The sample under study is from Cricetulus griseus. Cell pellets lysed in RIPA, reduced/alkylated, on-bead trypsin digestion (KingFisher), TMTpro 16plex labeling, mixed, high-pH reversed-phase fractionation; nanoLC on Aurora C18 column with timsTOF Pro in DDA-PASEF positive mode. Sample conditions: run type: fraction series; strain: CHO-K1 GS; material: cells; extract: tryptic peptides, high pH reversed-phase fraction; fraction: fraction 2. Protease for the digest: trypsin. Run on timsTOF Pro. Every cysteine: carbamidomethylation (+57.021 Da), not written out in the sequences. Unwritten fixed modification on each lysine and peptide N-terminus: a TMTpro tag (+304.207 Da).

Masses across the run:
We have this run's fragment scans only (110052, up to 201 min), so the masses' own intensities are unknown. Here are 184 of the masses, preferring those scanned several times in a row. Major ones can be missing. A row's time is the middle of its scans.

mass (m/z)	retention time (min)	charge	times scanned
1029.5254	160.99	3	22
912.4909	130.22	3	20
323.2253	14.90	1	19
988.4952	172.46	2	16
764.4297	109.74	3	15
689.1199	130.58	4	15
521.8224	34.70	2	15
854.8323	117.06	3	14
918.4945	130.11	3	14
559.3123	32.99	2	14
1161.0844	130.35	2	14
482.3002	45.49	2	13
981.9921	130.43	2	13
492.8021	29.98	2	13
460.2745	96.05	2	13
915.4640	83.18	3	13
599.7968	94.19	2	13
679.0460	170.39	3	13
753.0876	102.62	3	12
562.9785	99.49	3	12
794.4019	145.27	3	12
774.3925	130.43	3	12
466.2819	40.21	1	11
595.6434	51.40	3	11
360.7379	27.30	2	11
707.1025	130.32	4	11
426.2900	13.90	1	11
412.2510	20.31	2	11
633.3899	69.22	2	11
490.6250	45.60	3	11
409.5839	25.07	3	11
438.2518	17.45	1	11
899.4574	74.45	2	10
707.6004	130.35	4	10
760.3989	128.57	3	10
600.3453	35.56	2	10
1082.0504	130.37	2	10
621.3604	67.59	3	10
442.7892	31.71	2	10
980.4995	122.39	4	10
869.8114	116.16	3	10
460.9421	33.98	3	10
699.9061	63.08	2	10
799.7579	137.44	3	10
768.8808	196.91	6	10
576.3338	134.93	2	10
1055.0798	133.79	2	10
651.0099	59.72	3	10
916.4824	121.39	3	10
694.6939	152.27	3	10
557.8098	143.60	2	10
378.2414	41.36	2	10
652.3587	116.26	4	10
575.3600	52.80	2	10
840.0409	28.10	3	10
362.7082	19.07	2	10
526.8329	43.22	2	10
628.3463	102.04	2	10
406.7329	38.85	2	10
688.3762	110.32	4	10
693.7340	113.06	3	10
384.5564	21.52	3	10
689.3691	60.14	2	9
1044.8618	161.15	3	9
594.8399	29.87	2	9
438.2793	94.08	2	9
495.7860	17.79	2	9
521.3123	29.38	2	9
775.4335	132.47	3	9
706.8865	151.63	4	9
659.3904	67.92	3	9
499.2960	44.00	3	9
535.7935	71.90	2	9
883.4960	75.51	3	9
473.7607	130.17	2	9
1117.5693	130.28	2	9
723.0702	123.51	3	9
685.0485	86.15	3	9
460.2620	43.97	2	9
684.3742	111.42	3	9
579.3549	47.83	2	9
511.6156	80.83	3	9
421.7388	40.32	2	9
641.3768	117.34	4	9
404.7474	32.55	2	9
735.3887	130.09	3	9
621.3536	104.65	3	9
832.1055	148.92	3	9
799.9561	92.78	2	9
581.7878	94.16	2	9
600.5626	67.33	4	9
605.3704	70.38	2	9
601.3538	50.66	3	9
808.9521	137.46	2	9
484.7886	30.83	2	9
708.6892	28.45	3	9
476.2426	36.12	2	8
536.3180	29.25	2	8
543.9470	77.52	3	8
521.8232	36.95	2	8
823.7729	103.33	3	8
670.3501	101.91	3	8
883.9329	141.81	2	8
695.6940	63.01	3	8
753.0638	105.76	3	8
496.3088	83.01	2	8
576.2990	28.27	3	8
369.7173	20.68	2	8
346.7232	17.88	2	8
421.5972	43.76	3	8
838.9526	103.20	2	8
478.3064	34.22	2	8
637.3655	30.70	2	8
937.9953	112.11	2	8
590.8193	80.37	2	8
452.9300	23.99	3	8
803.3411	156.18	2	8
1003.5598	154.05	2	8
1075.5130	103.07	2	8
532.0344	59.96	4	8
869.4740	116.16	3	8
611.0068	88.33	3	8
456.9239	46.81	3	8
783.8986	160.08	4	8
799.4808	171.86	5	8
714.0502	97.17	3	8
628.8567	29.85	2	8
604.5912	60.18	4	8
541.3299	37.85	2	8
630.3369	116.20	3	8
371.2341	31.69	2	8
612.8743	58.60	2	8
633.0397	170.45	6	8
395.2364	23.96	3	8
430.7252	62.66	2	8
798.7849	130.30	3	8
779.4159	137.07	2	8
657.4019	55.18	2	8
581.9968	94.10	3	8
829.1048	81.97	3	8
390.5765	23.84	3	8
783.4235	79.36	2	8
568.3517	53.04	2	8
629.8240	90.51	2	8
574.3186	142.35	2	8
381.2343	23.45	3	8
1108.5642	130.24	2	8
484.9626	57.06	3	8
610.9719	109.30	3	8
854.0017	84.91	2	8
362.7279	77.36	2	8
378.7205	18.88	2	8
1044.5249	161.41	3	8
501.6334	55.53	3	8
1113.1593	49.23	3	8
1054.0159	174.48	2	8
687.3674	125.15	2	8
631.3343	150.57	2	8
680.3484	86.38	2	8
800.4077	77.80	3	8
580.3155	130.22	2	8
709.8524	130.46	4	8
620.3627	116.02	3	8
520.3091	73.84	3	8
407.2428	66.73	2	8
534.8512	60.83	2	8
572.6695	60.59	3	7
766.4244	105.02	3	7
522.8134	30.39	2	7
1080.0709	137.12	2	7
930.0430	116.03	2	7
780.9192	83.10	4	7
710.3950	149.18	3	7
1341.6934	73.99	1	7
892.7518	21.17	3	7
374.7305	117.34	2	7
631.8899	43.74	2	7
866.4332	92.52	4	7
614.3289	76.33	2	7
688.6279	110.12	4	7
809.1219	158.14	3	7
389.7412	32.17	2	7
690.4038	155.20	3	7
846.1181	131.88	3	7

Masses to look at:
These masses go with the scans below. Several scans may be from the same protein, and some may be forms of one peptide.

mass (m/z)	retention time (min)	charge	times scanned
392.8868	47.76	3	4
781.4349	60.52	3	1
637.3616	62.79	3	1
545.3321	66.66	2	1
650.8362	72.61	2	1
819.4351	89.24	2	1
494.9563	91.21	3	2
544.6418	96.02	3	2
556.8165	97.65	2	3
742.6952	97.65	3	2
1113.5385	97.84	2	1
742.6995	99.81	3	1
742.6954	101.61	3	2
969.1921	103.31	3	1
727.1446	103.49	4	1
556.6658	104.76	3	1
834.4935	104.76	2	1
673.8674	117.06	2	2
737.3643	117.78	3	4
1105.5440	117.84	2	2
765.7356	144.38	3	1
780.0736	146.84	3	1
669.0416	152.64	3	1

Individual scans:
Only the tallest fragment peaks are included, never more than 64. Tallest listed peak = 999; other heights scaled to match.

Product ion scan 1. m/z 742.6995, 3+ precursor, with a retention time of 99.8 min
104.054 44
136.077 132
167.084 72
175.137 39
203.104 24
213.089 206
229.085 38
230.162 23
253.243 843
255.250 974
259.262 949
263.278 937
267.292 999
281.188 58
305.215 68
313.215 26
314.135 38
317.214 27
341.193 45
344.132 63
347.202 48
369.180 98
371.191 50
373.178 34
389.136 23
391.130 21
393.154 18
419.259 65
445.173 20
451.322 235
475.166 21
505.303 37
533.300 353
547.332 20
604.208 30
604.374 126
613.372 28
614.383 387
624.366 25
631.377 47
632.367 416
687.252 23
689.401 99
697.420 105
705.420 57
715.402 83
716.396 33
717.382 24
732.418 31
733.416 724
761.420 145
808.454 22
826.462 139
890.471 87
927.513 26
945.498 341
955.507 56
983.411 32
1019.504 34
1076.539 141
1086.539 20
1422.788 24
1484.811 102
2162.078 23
First choice: NNVTPDMMEEM[+15.9949]YK - very high, 99%
From: Large ribosomal subunit protein uL18 (Rpl5, A0A3L7HAC5)
Marked peaks:
- 104.054: imm. M
- 136.077: imm. Y
- 305.215: tag ion
- 314.135: int(TPD)
- 419.259: b1
- 445.173: int(TPDM)
- 451.322: y1
- 475.166: int(PDMM)
- 505.303: a2
- 533.300: b2
- 604.208: int(PDMME)
- 604.374: a3
- 614.383: y2
- 632.367: b3
- 697.420: y3-CH4SO
- 705.420: a4
- 715.402: b4-H2O
- 716.396: b4-NH3
- 733.416: b4
- 761.420: y3
- 826.462: y4-CH4SO
- 890.471: y4
- 945.498: b6
- 955.507: y5-CH4SO
- 1019.504: y5
- 1076.539: b7

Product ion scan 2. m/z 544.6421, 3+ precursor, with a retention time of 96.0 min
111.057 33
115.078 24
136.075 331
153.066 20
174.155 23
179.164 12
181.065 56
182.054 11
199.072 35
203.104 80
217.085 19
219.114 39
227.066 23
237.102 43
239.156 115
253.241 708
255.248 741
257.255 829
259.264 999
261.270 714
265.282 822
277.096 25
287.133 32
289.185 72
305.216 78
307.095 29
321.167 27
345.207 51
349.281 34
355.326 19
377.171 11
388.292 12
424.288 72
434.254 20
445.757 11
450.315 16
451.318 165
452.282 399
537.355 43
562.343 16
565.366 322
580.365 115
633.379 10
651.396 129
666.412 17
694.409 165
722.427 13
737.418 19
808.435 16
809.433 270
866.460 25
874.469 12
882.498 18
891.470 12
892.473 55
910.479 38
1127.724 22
First choice: FIEDTAAEK - very high, 99%
From: N-acyl-aliphatic-L-amino acid amidohydrolase (LOC100765707, A0A9J7FXR7)
Marked peaks:
- 424.288: a1
- 451.318: y1
- 452.282: b1
- 562.343: y2-H2O
- 565.366: b2
- 580.365: y2
- 633.379: y3-H2O
- 651.396: y3
- 666.412: a3
- 694.409: b3
- 722.427: y4
- 809.433: b4
- 892.473: b5-H2O
- 910.479: b5

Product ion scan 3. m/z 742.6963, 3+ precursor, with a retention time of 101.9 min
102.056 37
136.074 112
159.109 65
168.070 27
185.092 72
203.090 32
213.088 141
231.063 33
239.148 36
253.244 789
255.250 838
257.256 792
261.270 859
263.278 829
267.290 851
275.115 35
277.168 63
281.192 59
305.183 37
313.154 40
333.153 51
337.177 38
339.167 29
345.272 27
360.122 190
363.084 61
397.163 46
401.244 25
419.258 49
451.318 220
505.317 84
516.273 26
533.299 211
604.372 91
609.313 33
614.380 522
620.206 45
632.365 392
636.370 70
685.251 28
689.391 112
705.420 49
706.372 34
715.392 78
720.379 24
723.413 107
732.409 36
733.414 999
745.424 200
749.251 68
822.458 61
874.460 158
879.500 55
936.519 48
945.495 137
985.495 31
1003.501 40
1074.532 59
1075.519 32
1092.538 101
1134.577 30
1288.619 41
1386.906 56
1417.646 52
The same precursor as scan 1, but 2 min later. A modification may sit on another residue here, which would move the fragments between the two sites. Recurring here: scan 1's b1, b2, b3, b4, b6, y1 and y2.
First choice: NNVTPDM[+15.9949]MEEMYK - high, 90% or NNVTPDMM[+15.9949]EEMYK - very low, 5%
Positional isomers that this scan does not fully resolve.
From: Large ribosomal subunit protein uL18 (Rpl5, A0A3L7HAC5)
Marked peaks for the leading candidate:
- 102.056: imm. E
- 136.074: imm. Y
- 360.122: int(PDM[+15.9949])
- 419.258: b1
- 451.318: y1
- 516.273: b2-NH3
- 533.299: b2
- 604.372: a3
- 614.380: y2
- 620.206: int(PDM[+15.9949]ME)
- 632.365: b3
- 705.420: a4
- 715.392: b4-H2O
- 733.414: b4
- 745.424: y3
- 749.251: int(PDM[+15.9949]MEE)
- 874.460: y4
- 945.495: b6
- 985.495: y5-H2O
- 1003.501: y5
- 1074.532: b7-H2O
- 1075.519: b7-NH3
- 1092.538: b7
- 1288.619: b9-CH4SO
- 1417.646: b10-CH4SO

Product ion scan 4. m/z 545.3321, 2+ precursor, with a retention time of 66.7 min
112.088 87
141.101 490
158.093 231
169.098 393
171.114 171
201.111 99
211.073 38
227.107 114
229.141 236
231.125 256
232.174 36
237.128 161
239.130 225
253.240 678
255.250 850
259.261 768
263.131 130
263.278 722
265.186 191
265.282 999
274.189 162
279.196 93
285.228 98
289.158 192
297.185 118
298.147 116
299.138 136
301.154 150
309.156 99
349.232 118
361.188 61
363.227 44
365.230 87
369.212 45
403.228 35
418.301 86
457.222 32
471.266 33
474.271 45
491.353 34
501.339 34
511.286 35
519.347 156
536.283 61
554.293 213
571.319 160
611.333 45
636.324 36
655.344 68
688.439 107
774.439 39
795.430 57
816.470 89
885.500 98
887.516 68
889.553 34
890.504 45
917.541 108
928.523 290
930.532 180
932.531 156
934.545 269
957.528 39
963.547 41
First choice: LTPAEVR - high, 90%
From: Conserved oligomeric Golgi complex subunit 4 (Cog4, G3HAF3)
Marked peaks:
- 112.088: imm. R-NH3
- 158.093: y1-NH3
- 274.189: y2
- 403.228: y3
- 418.301: b1
- 474.271: y4
- 491.353: a2
- 501.339: b2-H2O
- 519.347: b2
- 554.293: y5-NH3
- 571.319: y5
- 655.344: y6-NH3
- 816.470: b5

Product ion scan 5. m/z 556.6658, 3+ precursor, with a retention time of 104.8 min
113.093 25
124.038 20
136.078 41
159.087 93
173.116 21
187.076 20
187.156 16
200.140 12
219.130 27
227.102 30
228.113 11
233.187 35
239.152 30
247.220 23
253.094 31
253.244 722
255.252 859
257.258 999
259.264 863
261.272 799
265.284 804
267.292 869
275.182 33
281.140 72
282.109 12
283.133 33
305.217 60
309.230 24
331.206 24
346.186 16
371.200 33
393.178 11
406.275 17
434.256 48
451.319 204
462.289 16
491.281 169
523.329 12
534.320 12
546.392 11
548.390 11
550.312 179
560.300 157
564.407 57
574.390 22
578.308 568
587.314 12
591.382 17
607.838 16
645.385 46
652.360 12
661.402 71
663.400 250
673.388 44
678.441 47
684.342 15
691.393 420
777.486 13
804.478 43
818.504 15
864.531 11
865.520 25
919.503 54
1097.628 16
First choice: EGSIIDANLK - very high, 99%
From: Conserved oligomeric Golgi complex subunit 4 (Cog4, G3HAF3)
Marked peaks:
- 434.256: b1
- 451.319: y1
- 491.281: b2
- 546.392: y2-H2O
- 550.312: a3
- 560.300: b3-H2O
- 564.407: y2
- 578.308: b3
- 663.400: a4
- 673.388: b4-H2O
- 678.441: y3
- 691.393: b4
- 804.478: b5
- 919.503: b6

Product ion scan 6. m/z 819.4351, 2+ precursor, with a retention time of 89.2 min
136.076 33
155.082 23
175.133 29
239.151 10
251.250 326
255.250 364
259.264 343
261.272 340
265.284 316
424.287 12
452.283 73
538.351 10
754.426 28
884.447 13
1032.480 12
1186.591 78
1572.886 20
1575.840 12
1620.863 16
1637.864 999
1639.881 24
First choice: FPGYDSESK - high, 90%
From: Large ribosomal subunit protein uL18 (Rpl5, A0A3L7HAC5)
Marked peaks:
- 136.076: imm. Y
- 424.287: a1
- 452.283: b1
- 538.351: y2
- 754.426: y4
- 884.447: b5
- 1186.591: y8
- 1637.864: p

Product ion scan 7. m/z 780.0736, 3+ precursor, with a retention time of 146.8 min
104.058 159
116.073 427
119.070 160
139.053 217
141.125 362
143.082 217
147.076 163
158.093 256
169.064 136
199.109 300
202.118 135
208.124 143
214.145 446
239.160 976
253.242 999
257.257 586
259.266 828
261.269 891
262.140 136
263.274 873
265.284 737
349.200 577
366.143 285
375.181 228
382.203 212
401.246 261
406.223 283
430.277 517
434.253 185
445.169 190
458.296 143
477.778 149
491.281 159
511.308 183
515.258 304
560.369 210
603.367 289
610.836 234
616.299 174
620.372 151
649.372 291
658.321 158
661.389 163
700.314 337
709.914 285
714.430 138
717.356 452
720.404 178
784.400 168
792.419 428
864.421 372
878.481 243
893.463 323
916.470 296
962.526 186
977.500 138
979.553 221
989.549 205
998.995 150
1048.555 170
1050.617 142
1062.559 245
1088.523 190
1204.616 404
First choice: EMNLTLEPEIFPAATDSR - moderate, 70%
From: N-acyl-aliphatic-L-amino acid amidohydrolase (LOC100765707, A0A9J7FXR7), if the peptide is right
Marked peaks:
- 158.093: y1-NH3
- 434.253: b1
- 658.321: y12-NH3++
- 700.314: y7-NH3
- 717.356: y7
- 792.419: b4
- 864.421: y8
- 893.463: b5
- 977.500: y9
- 1088.523: y10-H2O

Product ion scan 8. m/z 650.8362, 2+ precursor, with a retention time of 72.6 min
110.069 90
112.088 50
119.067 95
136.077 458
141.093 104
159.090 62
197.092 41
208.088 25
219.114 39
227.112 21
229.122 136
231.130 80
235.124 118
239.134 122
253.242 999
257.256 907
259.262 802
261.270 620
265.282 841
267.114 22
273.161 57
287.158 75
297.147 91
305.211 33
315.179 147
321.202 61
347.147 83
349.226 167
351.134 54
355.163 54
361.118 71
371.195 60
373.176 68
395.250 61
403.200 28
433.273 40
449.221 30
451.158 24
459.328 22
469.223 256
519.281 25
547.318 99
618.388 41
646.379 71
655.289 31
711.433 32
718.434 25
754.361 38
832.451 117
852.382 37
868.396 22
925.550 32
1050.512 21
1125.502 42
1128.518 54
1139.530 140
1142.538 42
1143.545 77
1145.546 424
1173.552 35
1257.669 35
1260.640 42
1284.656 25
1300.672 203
First choice: QNVADYMR - very low, 35%
From: Large ribosomal subunit protein uL18 (Rpl5, A0A3L7HAC5), if the peptide is right
Marked peaks:
- 112.088: imm. R-NH3
- 136.077: imm. Y
- 433.273: b1
- 469.223: y3
- 547.318: b2
- 618.388: a3
- 646.379: b3
- 655.289: y5
- 754.361: y6
- 832.451: b5
- 868.396: y7
- 1300.672: p

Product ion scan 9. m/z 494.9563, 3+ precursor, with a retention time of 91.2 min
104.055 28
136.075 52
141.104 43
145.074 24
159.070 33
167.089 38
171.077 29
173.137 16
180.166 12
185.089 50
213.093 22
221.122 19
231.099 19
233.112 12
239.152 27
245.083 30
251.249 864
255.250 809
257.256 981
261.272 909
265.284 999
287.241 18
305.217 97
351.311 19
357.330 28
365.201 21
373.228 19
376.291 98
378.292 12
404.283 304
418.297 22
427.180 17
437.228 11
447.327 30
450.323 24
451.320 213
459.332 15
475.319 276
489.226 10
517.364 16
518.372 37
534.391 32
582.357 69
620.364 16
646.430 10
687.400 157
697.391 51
First choice: VAPDVDMK - very high, 99%
From: N-acyl-aliphatic-L-amino acid amidohydrolase (LOC100765707, A0A9J7FXR7)
Marked peaks:
- 104.055: imm. M
- 305.217: tag ion
- 376.291: a1
- 404.283: b1
- 447.327: a2
- 451.320: y1
- 475.319: b2
- 582.357: y2
- 687.400: b4
- 697.391: y3

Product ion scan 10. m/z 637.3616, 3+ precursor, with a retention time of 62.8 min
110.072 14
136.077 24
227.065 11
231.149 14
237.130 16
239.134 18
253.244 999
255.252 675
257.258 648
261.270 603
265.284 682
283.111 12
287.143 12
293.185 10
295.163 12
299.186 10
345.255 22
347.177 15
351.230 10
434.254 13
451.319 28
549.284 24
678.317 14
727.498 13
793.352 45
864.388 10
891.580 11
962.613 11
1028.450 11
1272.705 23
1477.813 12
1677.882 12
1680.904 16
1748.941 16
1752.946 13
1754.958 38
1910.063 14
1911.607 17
First choice: EDEDAYKK - high, 90%
From: Large ribosomal subunit protein uL18 (Rpl5, A0A3L7HAC5)
Marked peaks:
- 136.077: imm. Y
- 434.254: b1
- 451.319: y1
- 549.284: b2
- 678.317: b3
- 793.352: b4
- 864.388: b5
- 1910.063: p

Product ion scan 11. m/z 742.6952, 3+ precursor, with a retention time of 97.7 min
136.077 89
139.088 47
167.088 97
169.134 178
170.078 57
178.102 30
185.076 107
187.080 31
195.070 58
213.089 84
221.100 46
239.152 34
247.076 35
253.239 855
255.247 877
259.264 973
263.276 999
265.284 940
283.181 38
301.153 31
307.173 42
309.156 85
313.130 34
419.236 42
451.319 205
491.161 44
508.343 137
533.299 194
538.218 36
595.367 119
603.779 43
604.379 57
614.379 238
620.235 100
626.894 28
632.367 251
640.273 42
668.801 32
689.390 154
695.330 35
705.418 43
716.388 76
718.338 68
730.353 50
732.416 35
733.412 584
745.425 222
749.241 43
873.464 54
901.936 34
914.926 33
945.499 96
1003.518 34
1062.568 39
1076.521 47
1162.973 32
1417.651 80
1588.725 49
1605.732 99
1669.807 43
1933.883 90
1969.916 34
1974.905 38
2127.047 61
Same precursor as scan 3, but 4 min earlier. A modification may sit on another residue here, which would move the fragments between the two sites. The peaks in common include scan 3's b2, b3, b4, b6, y1, y2, y3 and y5.
First choice: NNVTPDMM[+15.9949]EEMYK - high, 90% or NNVTPDM[+15.9949]MEEMYK - very low, 10%
Positional isomers that this scan does not fully resolve.
From: Large ribosomal subunit protein uL18 (Rpl5, A0A3L7HAC5)
Marked peaks for the leading candidate:
- 136.077: imm. Y
- 451.319: y1
- 491.161: int(PDMM[+15.9949])
- 533.299: b2
- 604.379: a3
- 614.379: y2
- 632.367: b3
- 705.418: a4
- 716.388: b4-NH3
- 733.412: b4
- 745.425: y3
- 749.241: int(PDMM[+15.9949]EE)
- 945.499: b6
- 1003.518: y5
- 1076.521: b7
- 1417.651: b10-CH4SO

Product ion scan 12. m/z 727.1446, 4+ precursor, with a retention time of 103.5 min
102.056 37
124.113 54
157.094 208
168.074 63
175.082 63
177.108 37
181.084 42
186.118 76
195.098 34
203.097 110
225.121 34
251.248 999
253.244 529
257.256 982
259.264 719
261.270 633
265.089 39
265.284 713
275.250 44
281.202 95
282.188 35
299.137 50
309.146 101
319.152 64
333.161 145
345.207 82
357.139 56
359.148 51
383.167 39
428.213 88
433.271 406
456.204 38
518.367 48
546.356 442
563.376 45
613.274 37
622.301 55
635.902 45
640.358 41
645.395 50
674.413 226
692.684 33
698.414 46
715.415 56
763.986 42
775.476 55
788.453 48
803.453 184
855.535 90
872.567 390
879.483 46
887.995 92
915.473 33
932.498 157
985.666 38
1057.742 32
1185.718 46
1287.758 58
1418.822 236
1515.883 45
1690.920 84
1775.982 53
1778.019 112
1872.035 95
First choice: QLQEETPSDGVMTEALPPARK - high, 90%
From: NADH dehydrogenase [ubiquinone] 1 beta subcomplex subunit 9 (A0A8C2L983)
Marked peaks:
- 102.056: imm. E
- 357.139: int(PSDG)
- 433.271: b1
- 456.204: int(PSDGV)
- 518.367: a2
- 546.356: b2
- 674.413: b3
- 803.453: b4
- 855.535: y5-NH3
- 872.567: y5
- 879.483: y14-H2O++
- 915.473: b5-NH3
- 932.498: b5
- 985.666: y6
- 1185.718: y8
- 1775.982: y14

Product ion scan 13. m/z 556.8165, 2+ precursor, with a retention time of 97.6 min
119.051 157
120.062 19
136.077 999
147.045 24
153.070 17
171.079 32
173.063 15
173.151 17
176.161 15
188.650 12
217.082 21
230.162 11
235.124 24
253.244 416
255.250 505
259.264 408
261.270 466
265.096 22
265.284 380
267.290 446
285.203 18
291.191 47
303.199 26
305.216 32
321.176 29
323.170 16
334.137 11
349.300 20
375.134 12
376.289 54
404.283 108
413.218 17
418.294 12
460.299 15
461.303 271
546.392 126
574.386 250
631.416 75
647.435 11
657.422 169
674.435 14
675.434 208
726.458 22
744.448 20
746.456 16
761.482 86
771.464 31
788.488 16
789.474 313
First choice: VGLTNYAA - high, 95%
From: Large ribosomal subunit protein uL18 (Rpl5, A0A3L7HAC5)
Marked peaks:
- 136.077: imm. Y
- 305.216: tag ion
- 376.289: a1
- 404.283: b1
- 461.303: b2
- 546.392: a3
- 574.386: b3
- 647.435: a4
- 657.422: b4-H2O
- 675.434: b4
- 761.482: a5
- 771.464: b5-H2O
- 789.474: b5

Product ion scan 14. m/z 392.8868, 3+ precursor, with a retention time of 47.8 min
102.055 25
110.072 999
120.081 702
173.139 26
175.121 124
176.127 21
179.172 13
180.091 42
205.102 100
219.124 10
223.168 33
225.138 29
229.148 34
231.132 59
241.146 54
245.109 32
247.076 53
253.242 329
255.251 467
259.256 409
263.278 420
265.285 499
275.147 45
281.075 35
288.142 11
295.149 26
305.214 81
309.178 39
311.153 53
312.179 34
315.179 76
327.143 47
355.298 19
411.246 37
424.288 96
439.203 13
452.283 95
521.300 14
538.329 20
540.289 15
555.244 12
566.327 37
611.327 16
First choice: FNAEVHR - high, 90%
From: Large ribosomal subunit protein uL18 (Rpl5, A0A3L7HAC5)
Marked peaks:
- 102.055: imm. E
- 110.072: imm. H
- 120.081: imm. F
- 175.121: y1
- 295.149: y2-NH3
- 305.214: tag ion
- 312.179: y2
- 411.246: y3
- 424.288: a1
- 452.283: b1
- 538.329: a2
- 540.289: y4
- 566.327: b2
- 611.327: y5

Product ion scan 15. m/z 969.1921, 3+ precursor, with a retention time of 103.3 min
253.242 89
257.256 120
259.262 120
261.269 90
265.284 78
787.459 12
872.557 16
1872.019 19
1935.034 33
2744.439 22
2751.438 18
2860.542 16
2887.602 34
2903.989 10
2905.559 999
First choice: QLQEETPSDGVMTEALPPARK - low, 60%
From: NADH dehydrogenase [ubiquinone] 1 beta subcomplex subunit 9 (A0A8C2L983), if the peptide is right
Marked peaks:
- 787.459: y12++
- 872.557: y5
- 2905.559: p

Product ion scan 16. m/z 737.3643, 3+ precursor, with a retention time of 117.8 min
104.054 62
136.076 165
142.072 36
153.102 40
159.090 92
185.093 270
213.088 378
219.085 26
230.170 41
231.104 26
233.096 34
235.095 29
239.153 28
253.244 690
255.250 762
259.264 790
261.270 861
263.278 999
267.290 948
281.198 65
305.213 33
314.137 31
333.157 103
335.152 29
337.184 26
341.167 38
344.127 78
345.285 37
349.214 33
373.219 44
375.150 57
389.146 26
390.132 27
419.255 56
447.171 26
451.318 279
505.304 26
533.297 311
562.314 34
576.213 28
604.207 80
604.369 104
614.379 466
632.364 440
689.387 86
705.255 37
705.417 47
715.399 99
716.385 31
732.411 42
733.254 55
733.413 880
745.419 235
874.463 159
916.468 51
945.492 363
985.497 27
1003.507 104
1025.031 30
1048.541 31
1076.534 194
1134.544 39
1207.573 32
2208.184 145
Against scan 11, the neutral mass is about 15.99 Da lighter. Recurring here: that scan's b3, b4, b6, b7, y1, y2, y3 and y5.
First choice: NNVTPDMMEEMYK - very high, 99%
From: Large ribosomal subunit protein uL18 (Rpl5, A0A3L7HAC5)
Marked peaks:
- 104.054: imm. M
- 136.076: imm. Y
- 305.213: tag ion
- 344.127: int(PDM)
- 390.132: int(MEE)
- 419.255: b1
- 451.318: y1
- 505.304: a2
- 533.297: b2
- 604.207: int(PDMME)
- 604.369: a3
- 614.379: y2
- 632.364: b3
- 705.417: a4
- 715.399: b4-H2O
- 716.385: b4-NH3
- 733.254: int(PDMMEE)
- 733.413: b4
- 745.419: y3
- 874.463: y4
- 945.492: b6
- 985.497: y5-H2O
- 1003.507: y5
- 1048.541: a7
- 1076.534: b7
- 1134.544: y6
- 1207.573: b8

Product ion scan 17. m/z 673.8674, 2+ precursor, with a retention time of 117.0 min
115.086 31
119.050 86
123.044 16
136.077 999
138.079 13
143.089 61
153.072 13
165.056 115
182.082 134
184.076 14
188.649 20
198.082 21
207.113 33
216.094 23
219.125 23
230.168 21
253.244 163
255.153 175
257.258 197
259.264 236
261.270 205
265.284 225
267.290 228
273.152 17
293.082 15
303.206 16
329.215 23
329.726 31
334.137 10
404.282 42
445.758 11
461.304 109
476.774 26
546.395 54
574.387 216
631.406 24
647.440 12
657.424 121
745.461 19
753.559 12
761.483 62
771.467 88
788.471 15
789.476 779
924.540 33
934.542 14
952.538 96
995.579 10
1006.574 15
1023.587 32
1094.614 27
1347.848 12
Against scan 13, this peptide measures about 234.10 Da heavier. The peaks in common include scan 13's b1, b2, b3 and b5.
First choice: VGLTNYAAAY - very high, 99%
From: Large ribosomal subunit protein uL18 (Rpl5, A0A3L7HAC5)
Marked peaks:
- 136.077: imm. Y
- 182.082: y1
- 404.282: b1
- 461.304: b2
- 546.395: a3
- 574.387: b3
- 657.424: b4-H2O
- 761.483: a5
- 771.467: b5-H2O
- 789.476: b5
- 924.540: a6
- 952.538: b6
- 995.579: a7
- 1023.587: b7
- 1094.614: b8

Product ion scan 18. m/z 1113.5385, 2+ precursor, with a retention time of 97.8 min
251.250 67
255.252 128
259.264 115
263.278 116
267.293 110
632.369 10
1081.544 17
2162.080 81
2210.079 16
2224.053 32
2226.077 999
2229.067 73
First choice: NNVTPDMMEEM[+15.9949]YK - very low, 35% or NNVTPDM[+15.9949]MEEMYK - very low, 15% or NNVTPDMM[+15.9949]EEMYK - very low, 10%
Positional isomers that this scan does not fully resolve.
From: Large ribosomal subunit protein uL18 (Rpl5, A0A3L7HAC5), if the peptide is right
Marked peaks for the leading candidate:
- 632.369: b3
- 1081.544: p-CH4SO++
- 2226.077: p

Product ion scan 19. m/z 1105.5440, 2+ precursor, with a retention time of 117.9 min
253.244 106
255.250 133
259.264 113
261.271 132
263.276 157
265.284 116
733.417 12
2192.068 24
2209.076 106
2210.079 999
First choice: NNVTPDMMEEMYK - low, 60%
From: Large ribosomal subunit protein uL18 (Rpl5, A0A3L7HAC5), if the peptide is right
Marked peaks:
- 733.417: b4
- 2210.079: p

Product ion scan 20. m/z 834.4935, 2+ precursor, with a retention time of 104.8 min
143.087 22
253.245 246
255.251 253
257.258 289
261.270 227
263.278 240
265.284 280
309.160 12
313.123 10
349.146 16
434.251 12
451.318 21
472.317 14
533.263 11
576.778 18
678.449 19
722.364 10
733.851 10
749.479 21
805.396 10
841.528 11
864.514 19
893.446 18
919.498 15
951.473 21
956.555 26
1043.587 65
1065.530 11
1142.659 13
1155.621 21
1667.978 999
Same neutral mass as scan 5, at another charge and at about the same time. The peaks in common include that scan's b1, b6, y1 and y3.
First choice: EGSIIDANLK - high, 90%
From: Conserved oligomeric Golgi complex subunit 4 (Cog4, G3HAF3)
Marked peaks:
- 434.251: b1
- 451.318: y1
- 678.449: y3
- 749.479: y4
- 864.514: y5
- 919.498: b6
- 1667.978: p

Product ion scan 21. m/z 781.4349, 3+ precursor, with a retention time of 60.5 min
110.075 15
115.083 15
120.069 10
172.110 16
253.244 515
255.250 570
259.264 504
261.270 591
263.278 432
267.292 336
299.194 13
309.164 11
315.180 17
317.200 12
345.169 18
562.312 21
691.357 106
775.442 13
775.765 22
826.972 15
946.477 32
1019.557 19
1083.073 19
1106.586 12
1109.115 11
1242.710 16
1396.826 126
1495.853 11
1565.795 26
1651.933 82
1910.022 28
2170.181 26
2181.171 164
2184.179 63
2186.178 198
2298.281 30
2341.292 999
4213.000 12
First choice: QEEPGTPGKEETK - high, 90%
From: DNA ligase (Lig1, A0A8C2LMD6)
Marked peaks:
- 562.312: b2
- 691.357: b3
- 775.442: p-H2O+++
- 775.765: p-NH3+++
- 946.477: b6
- 1396.826: y7
- 1651.933: y10
- 1910.022: y12

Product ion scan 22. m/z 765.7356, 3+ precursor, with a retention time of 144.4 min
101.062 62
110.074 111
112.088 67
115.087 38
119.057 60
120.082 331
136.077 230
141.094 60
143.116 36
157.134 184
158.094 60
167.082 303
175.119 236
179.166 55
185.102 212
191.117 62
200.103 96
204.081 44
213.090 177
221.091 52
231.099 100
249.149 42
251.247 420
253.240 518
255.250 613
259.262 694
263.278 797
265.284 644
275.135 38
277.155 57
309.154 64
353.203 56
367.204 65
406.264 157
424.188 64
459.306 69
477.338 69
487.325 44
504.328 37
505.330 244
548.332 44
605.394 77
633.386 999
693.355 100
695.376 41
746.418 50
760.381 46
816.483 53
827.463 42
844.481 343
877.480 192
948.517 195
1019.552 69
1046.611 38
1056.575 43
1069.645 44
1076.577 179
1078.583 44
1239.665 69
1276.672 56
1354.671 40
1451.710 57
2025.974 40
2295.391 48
First choice: TVQPNPDYGAAIAFLEER - very high, 99%
From: N-acyl-aliphatic-L-amino acid amidohydrolase (LOC100765707, A0A9J7FXR7)
Marked peaks:
- 112.088: imm. R-NH3
- 120.082: imm. F
- 136.077: imm. Y
- 158.094: y1-NH3
- 175.119: y1
- 200.103: int(GAA)
- 309.154: int(PNP)
- 406.264: b1
- 477.338: a2
- 487.325: b2-H2O
- 505.330: b2
- 605.394: a3
- 633.386: b3
- 693.355: y5
- 827.463: b5-NH3
- 844.481: b5
- 877.480: y7
- 948.517: y8
- 1019.552: y9
- 1056.575: b7
- 1076.577: y10
- 1276.672: b9
- 1354.671: y12
- 1451.710: y13

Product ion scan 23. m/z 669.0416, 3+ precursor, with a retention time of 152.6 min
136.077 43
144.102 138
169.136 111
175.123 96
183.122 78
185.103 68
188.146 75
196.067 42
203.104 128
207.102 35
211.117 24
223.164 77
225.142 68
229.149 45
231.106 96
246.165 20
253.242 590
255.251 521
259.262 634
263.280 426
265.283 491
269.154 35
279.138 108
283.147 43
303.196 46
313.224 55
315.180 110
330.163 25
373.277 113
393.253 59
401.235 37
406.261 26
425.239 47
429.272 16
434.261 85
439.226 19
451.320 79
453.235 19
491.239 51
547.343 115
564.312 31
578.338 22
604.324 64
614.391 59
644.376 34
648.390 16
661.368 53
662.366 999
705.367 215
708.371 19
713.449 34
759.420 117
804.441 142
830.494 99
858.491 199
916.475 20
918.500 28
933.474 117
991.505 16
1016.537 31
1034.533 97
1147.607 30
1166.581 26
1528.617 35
First choice: ELDPVLTEVTLMNAR - high, 90%
From: Conserved oligomeric Golgi complex subunit 4 (Cog4, G3HAF3)
Marked peaks:
- 330.163: int(TEV)
- 406.261: a1
- 425.239: int(LDPV)
- 434.261: b1
- 491.239: y4
- 547.343: b2
- 604.324: y5
- 662.366: b3
- 705.367: y6
- 759.420: b4
- 804.441: y7
- 830.494: a5
- 858.491: b5
- 933.474: y8
- 1016.537: y9-H2O
- 1034.533: y9
- 1147.607: y10

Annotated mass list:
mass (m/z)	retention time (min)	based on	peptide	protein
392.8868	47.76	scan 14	FNAEVHR	Rpl5
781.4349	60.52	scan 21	QEEPGTPGKEETK	Lig1
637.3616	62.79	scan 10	EDEDAYKK	Rpl5
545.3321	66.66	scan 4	LTPAEVR	Cog4
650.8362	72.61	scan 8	QNVADYMR (only a guess)	Rpl5, if the peptide is right
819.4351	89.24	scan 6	FPGYDSESK	Rpl5
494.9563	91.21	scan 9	VAPDVDMK	N-acyl-aliphatic-L-amino acid amidohydrolase (A0A9J7FXR7)
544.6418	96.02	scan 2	FIEDTAAEK	N-acyl-aliphatic-L-amino acid amidohydrolase (A0A9J7FXR7)
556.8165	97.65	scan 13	VGLTNYAA	Rpl5
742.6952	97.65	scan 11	NNVTPDMM[+15.9949]EEMYK (site uncertain)	Rpl5
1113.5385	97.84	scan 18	NNVTPDMMEEM[+15.9949]YK (only a guess)	Rpl5, if the peptide is right
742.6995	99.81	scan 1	NNVTPDMMEEM[+15.9949]YK	Rpl5
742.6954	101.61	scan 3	NNVTPDM[+15.9949]MEEMYK (site uncertain)	Rpl5
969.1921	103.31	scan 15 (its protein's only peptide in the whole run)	QLQEETPSDGVMTEALPPARK (uncertain)	NADH dehydrogenase [ubiquinone] 1 beta subcomplex subunit 9 (A0A8C2L983), if the peptide is right (rests on one peptide)
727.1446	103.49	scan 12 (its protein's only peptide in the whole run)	QLQEETPSDGVMTEALPPARK	NADH dehydrogenase [ubiquinone] 1 beta subcomplex subunit 9 (A0A8C2L983) (rests on one peptide)
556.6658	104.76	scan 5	EGSIIDANLK	Cog4
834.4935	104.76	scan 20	EGSIIDANLK	Cog4
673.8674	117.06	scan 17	VGLTNYAAAY	Rpl5
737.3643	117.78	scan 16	NNVTPDMMEEMYK	Rpl5
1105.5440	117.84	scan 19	NNVTPDMMEEMYK (uncertain)	Rpl5, if the peptide is right
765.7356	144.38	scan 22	TVQPNPDYGAAIAFLEER	N-acyl-aliphatic-L-amino acid amidohydrolase (A0A9J7FXR7)
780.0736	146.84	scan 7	EMNLTLEPEIFPAATDSR (uncertain)	N-acyl-aliphatic-L-amino acid amidohydrolase (A0A9J7FXR7), if the peptide is right
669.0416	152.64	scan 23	ELDPVLTEVTLMNAR	Cog4

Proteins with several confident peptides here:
- Scans 1, 3, 6, 10, 11, 13, 14, 16 and 17: 6 peptides of Large ribosomal subunit protein uL18 (Rpl5, A0A3L7HAC5). These scans cover residues 90-99, 180-188, 190-196, 214-221 and 229-241 of its 297 residues. Scans 8, 18 and 19 may belong here too.
- Scans 2, 9 and 22: 3 peptides of N-acyl-aliphatic-L-amino acid amidohydrolase (LOC100765707, A0A9J7FXR7). These scans cover residues 24-41, 215-223 and 282-289 of its 413 residues. Scan 7 may belong here too.
- Scans 4, 5, 20 and 23: 3 peptides of Conserved oligomeric Golgi complex subunit 4 (Cog4, G3HAF3). These scans cover residues 177-186, 351-365 and 760-766 of its 785 residues.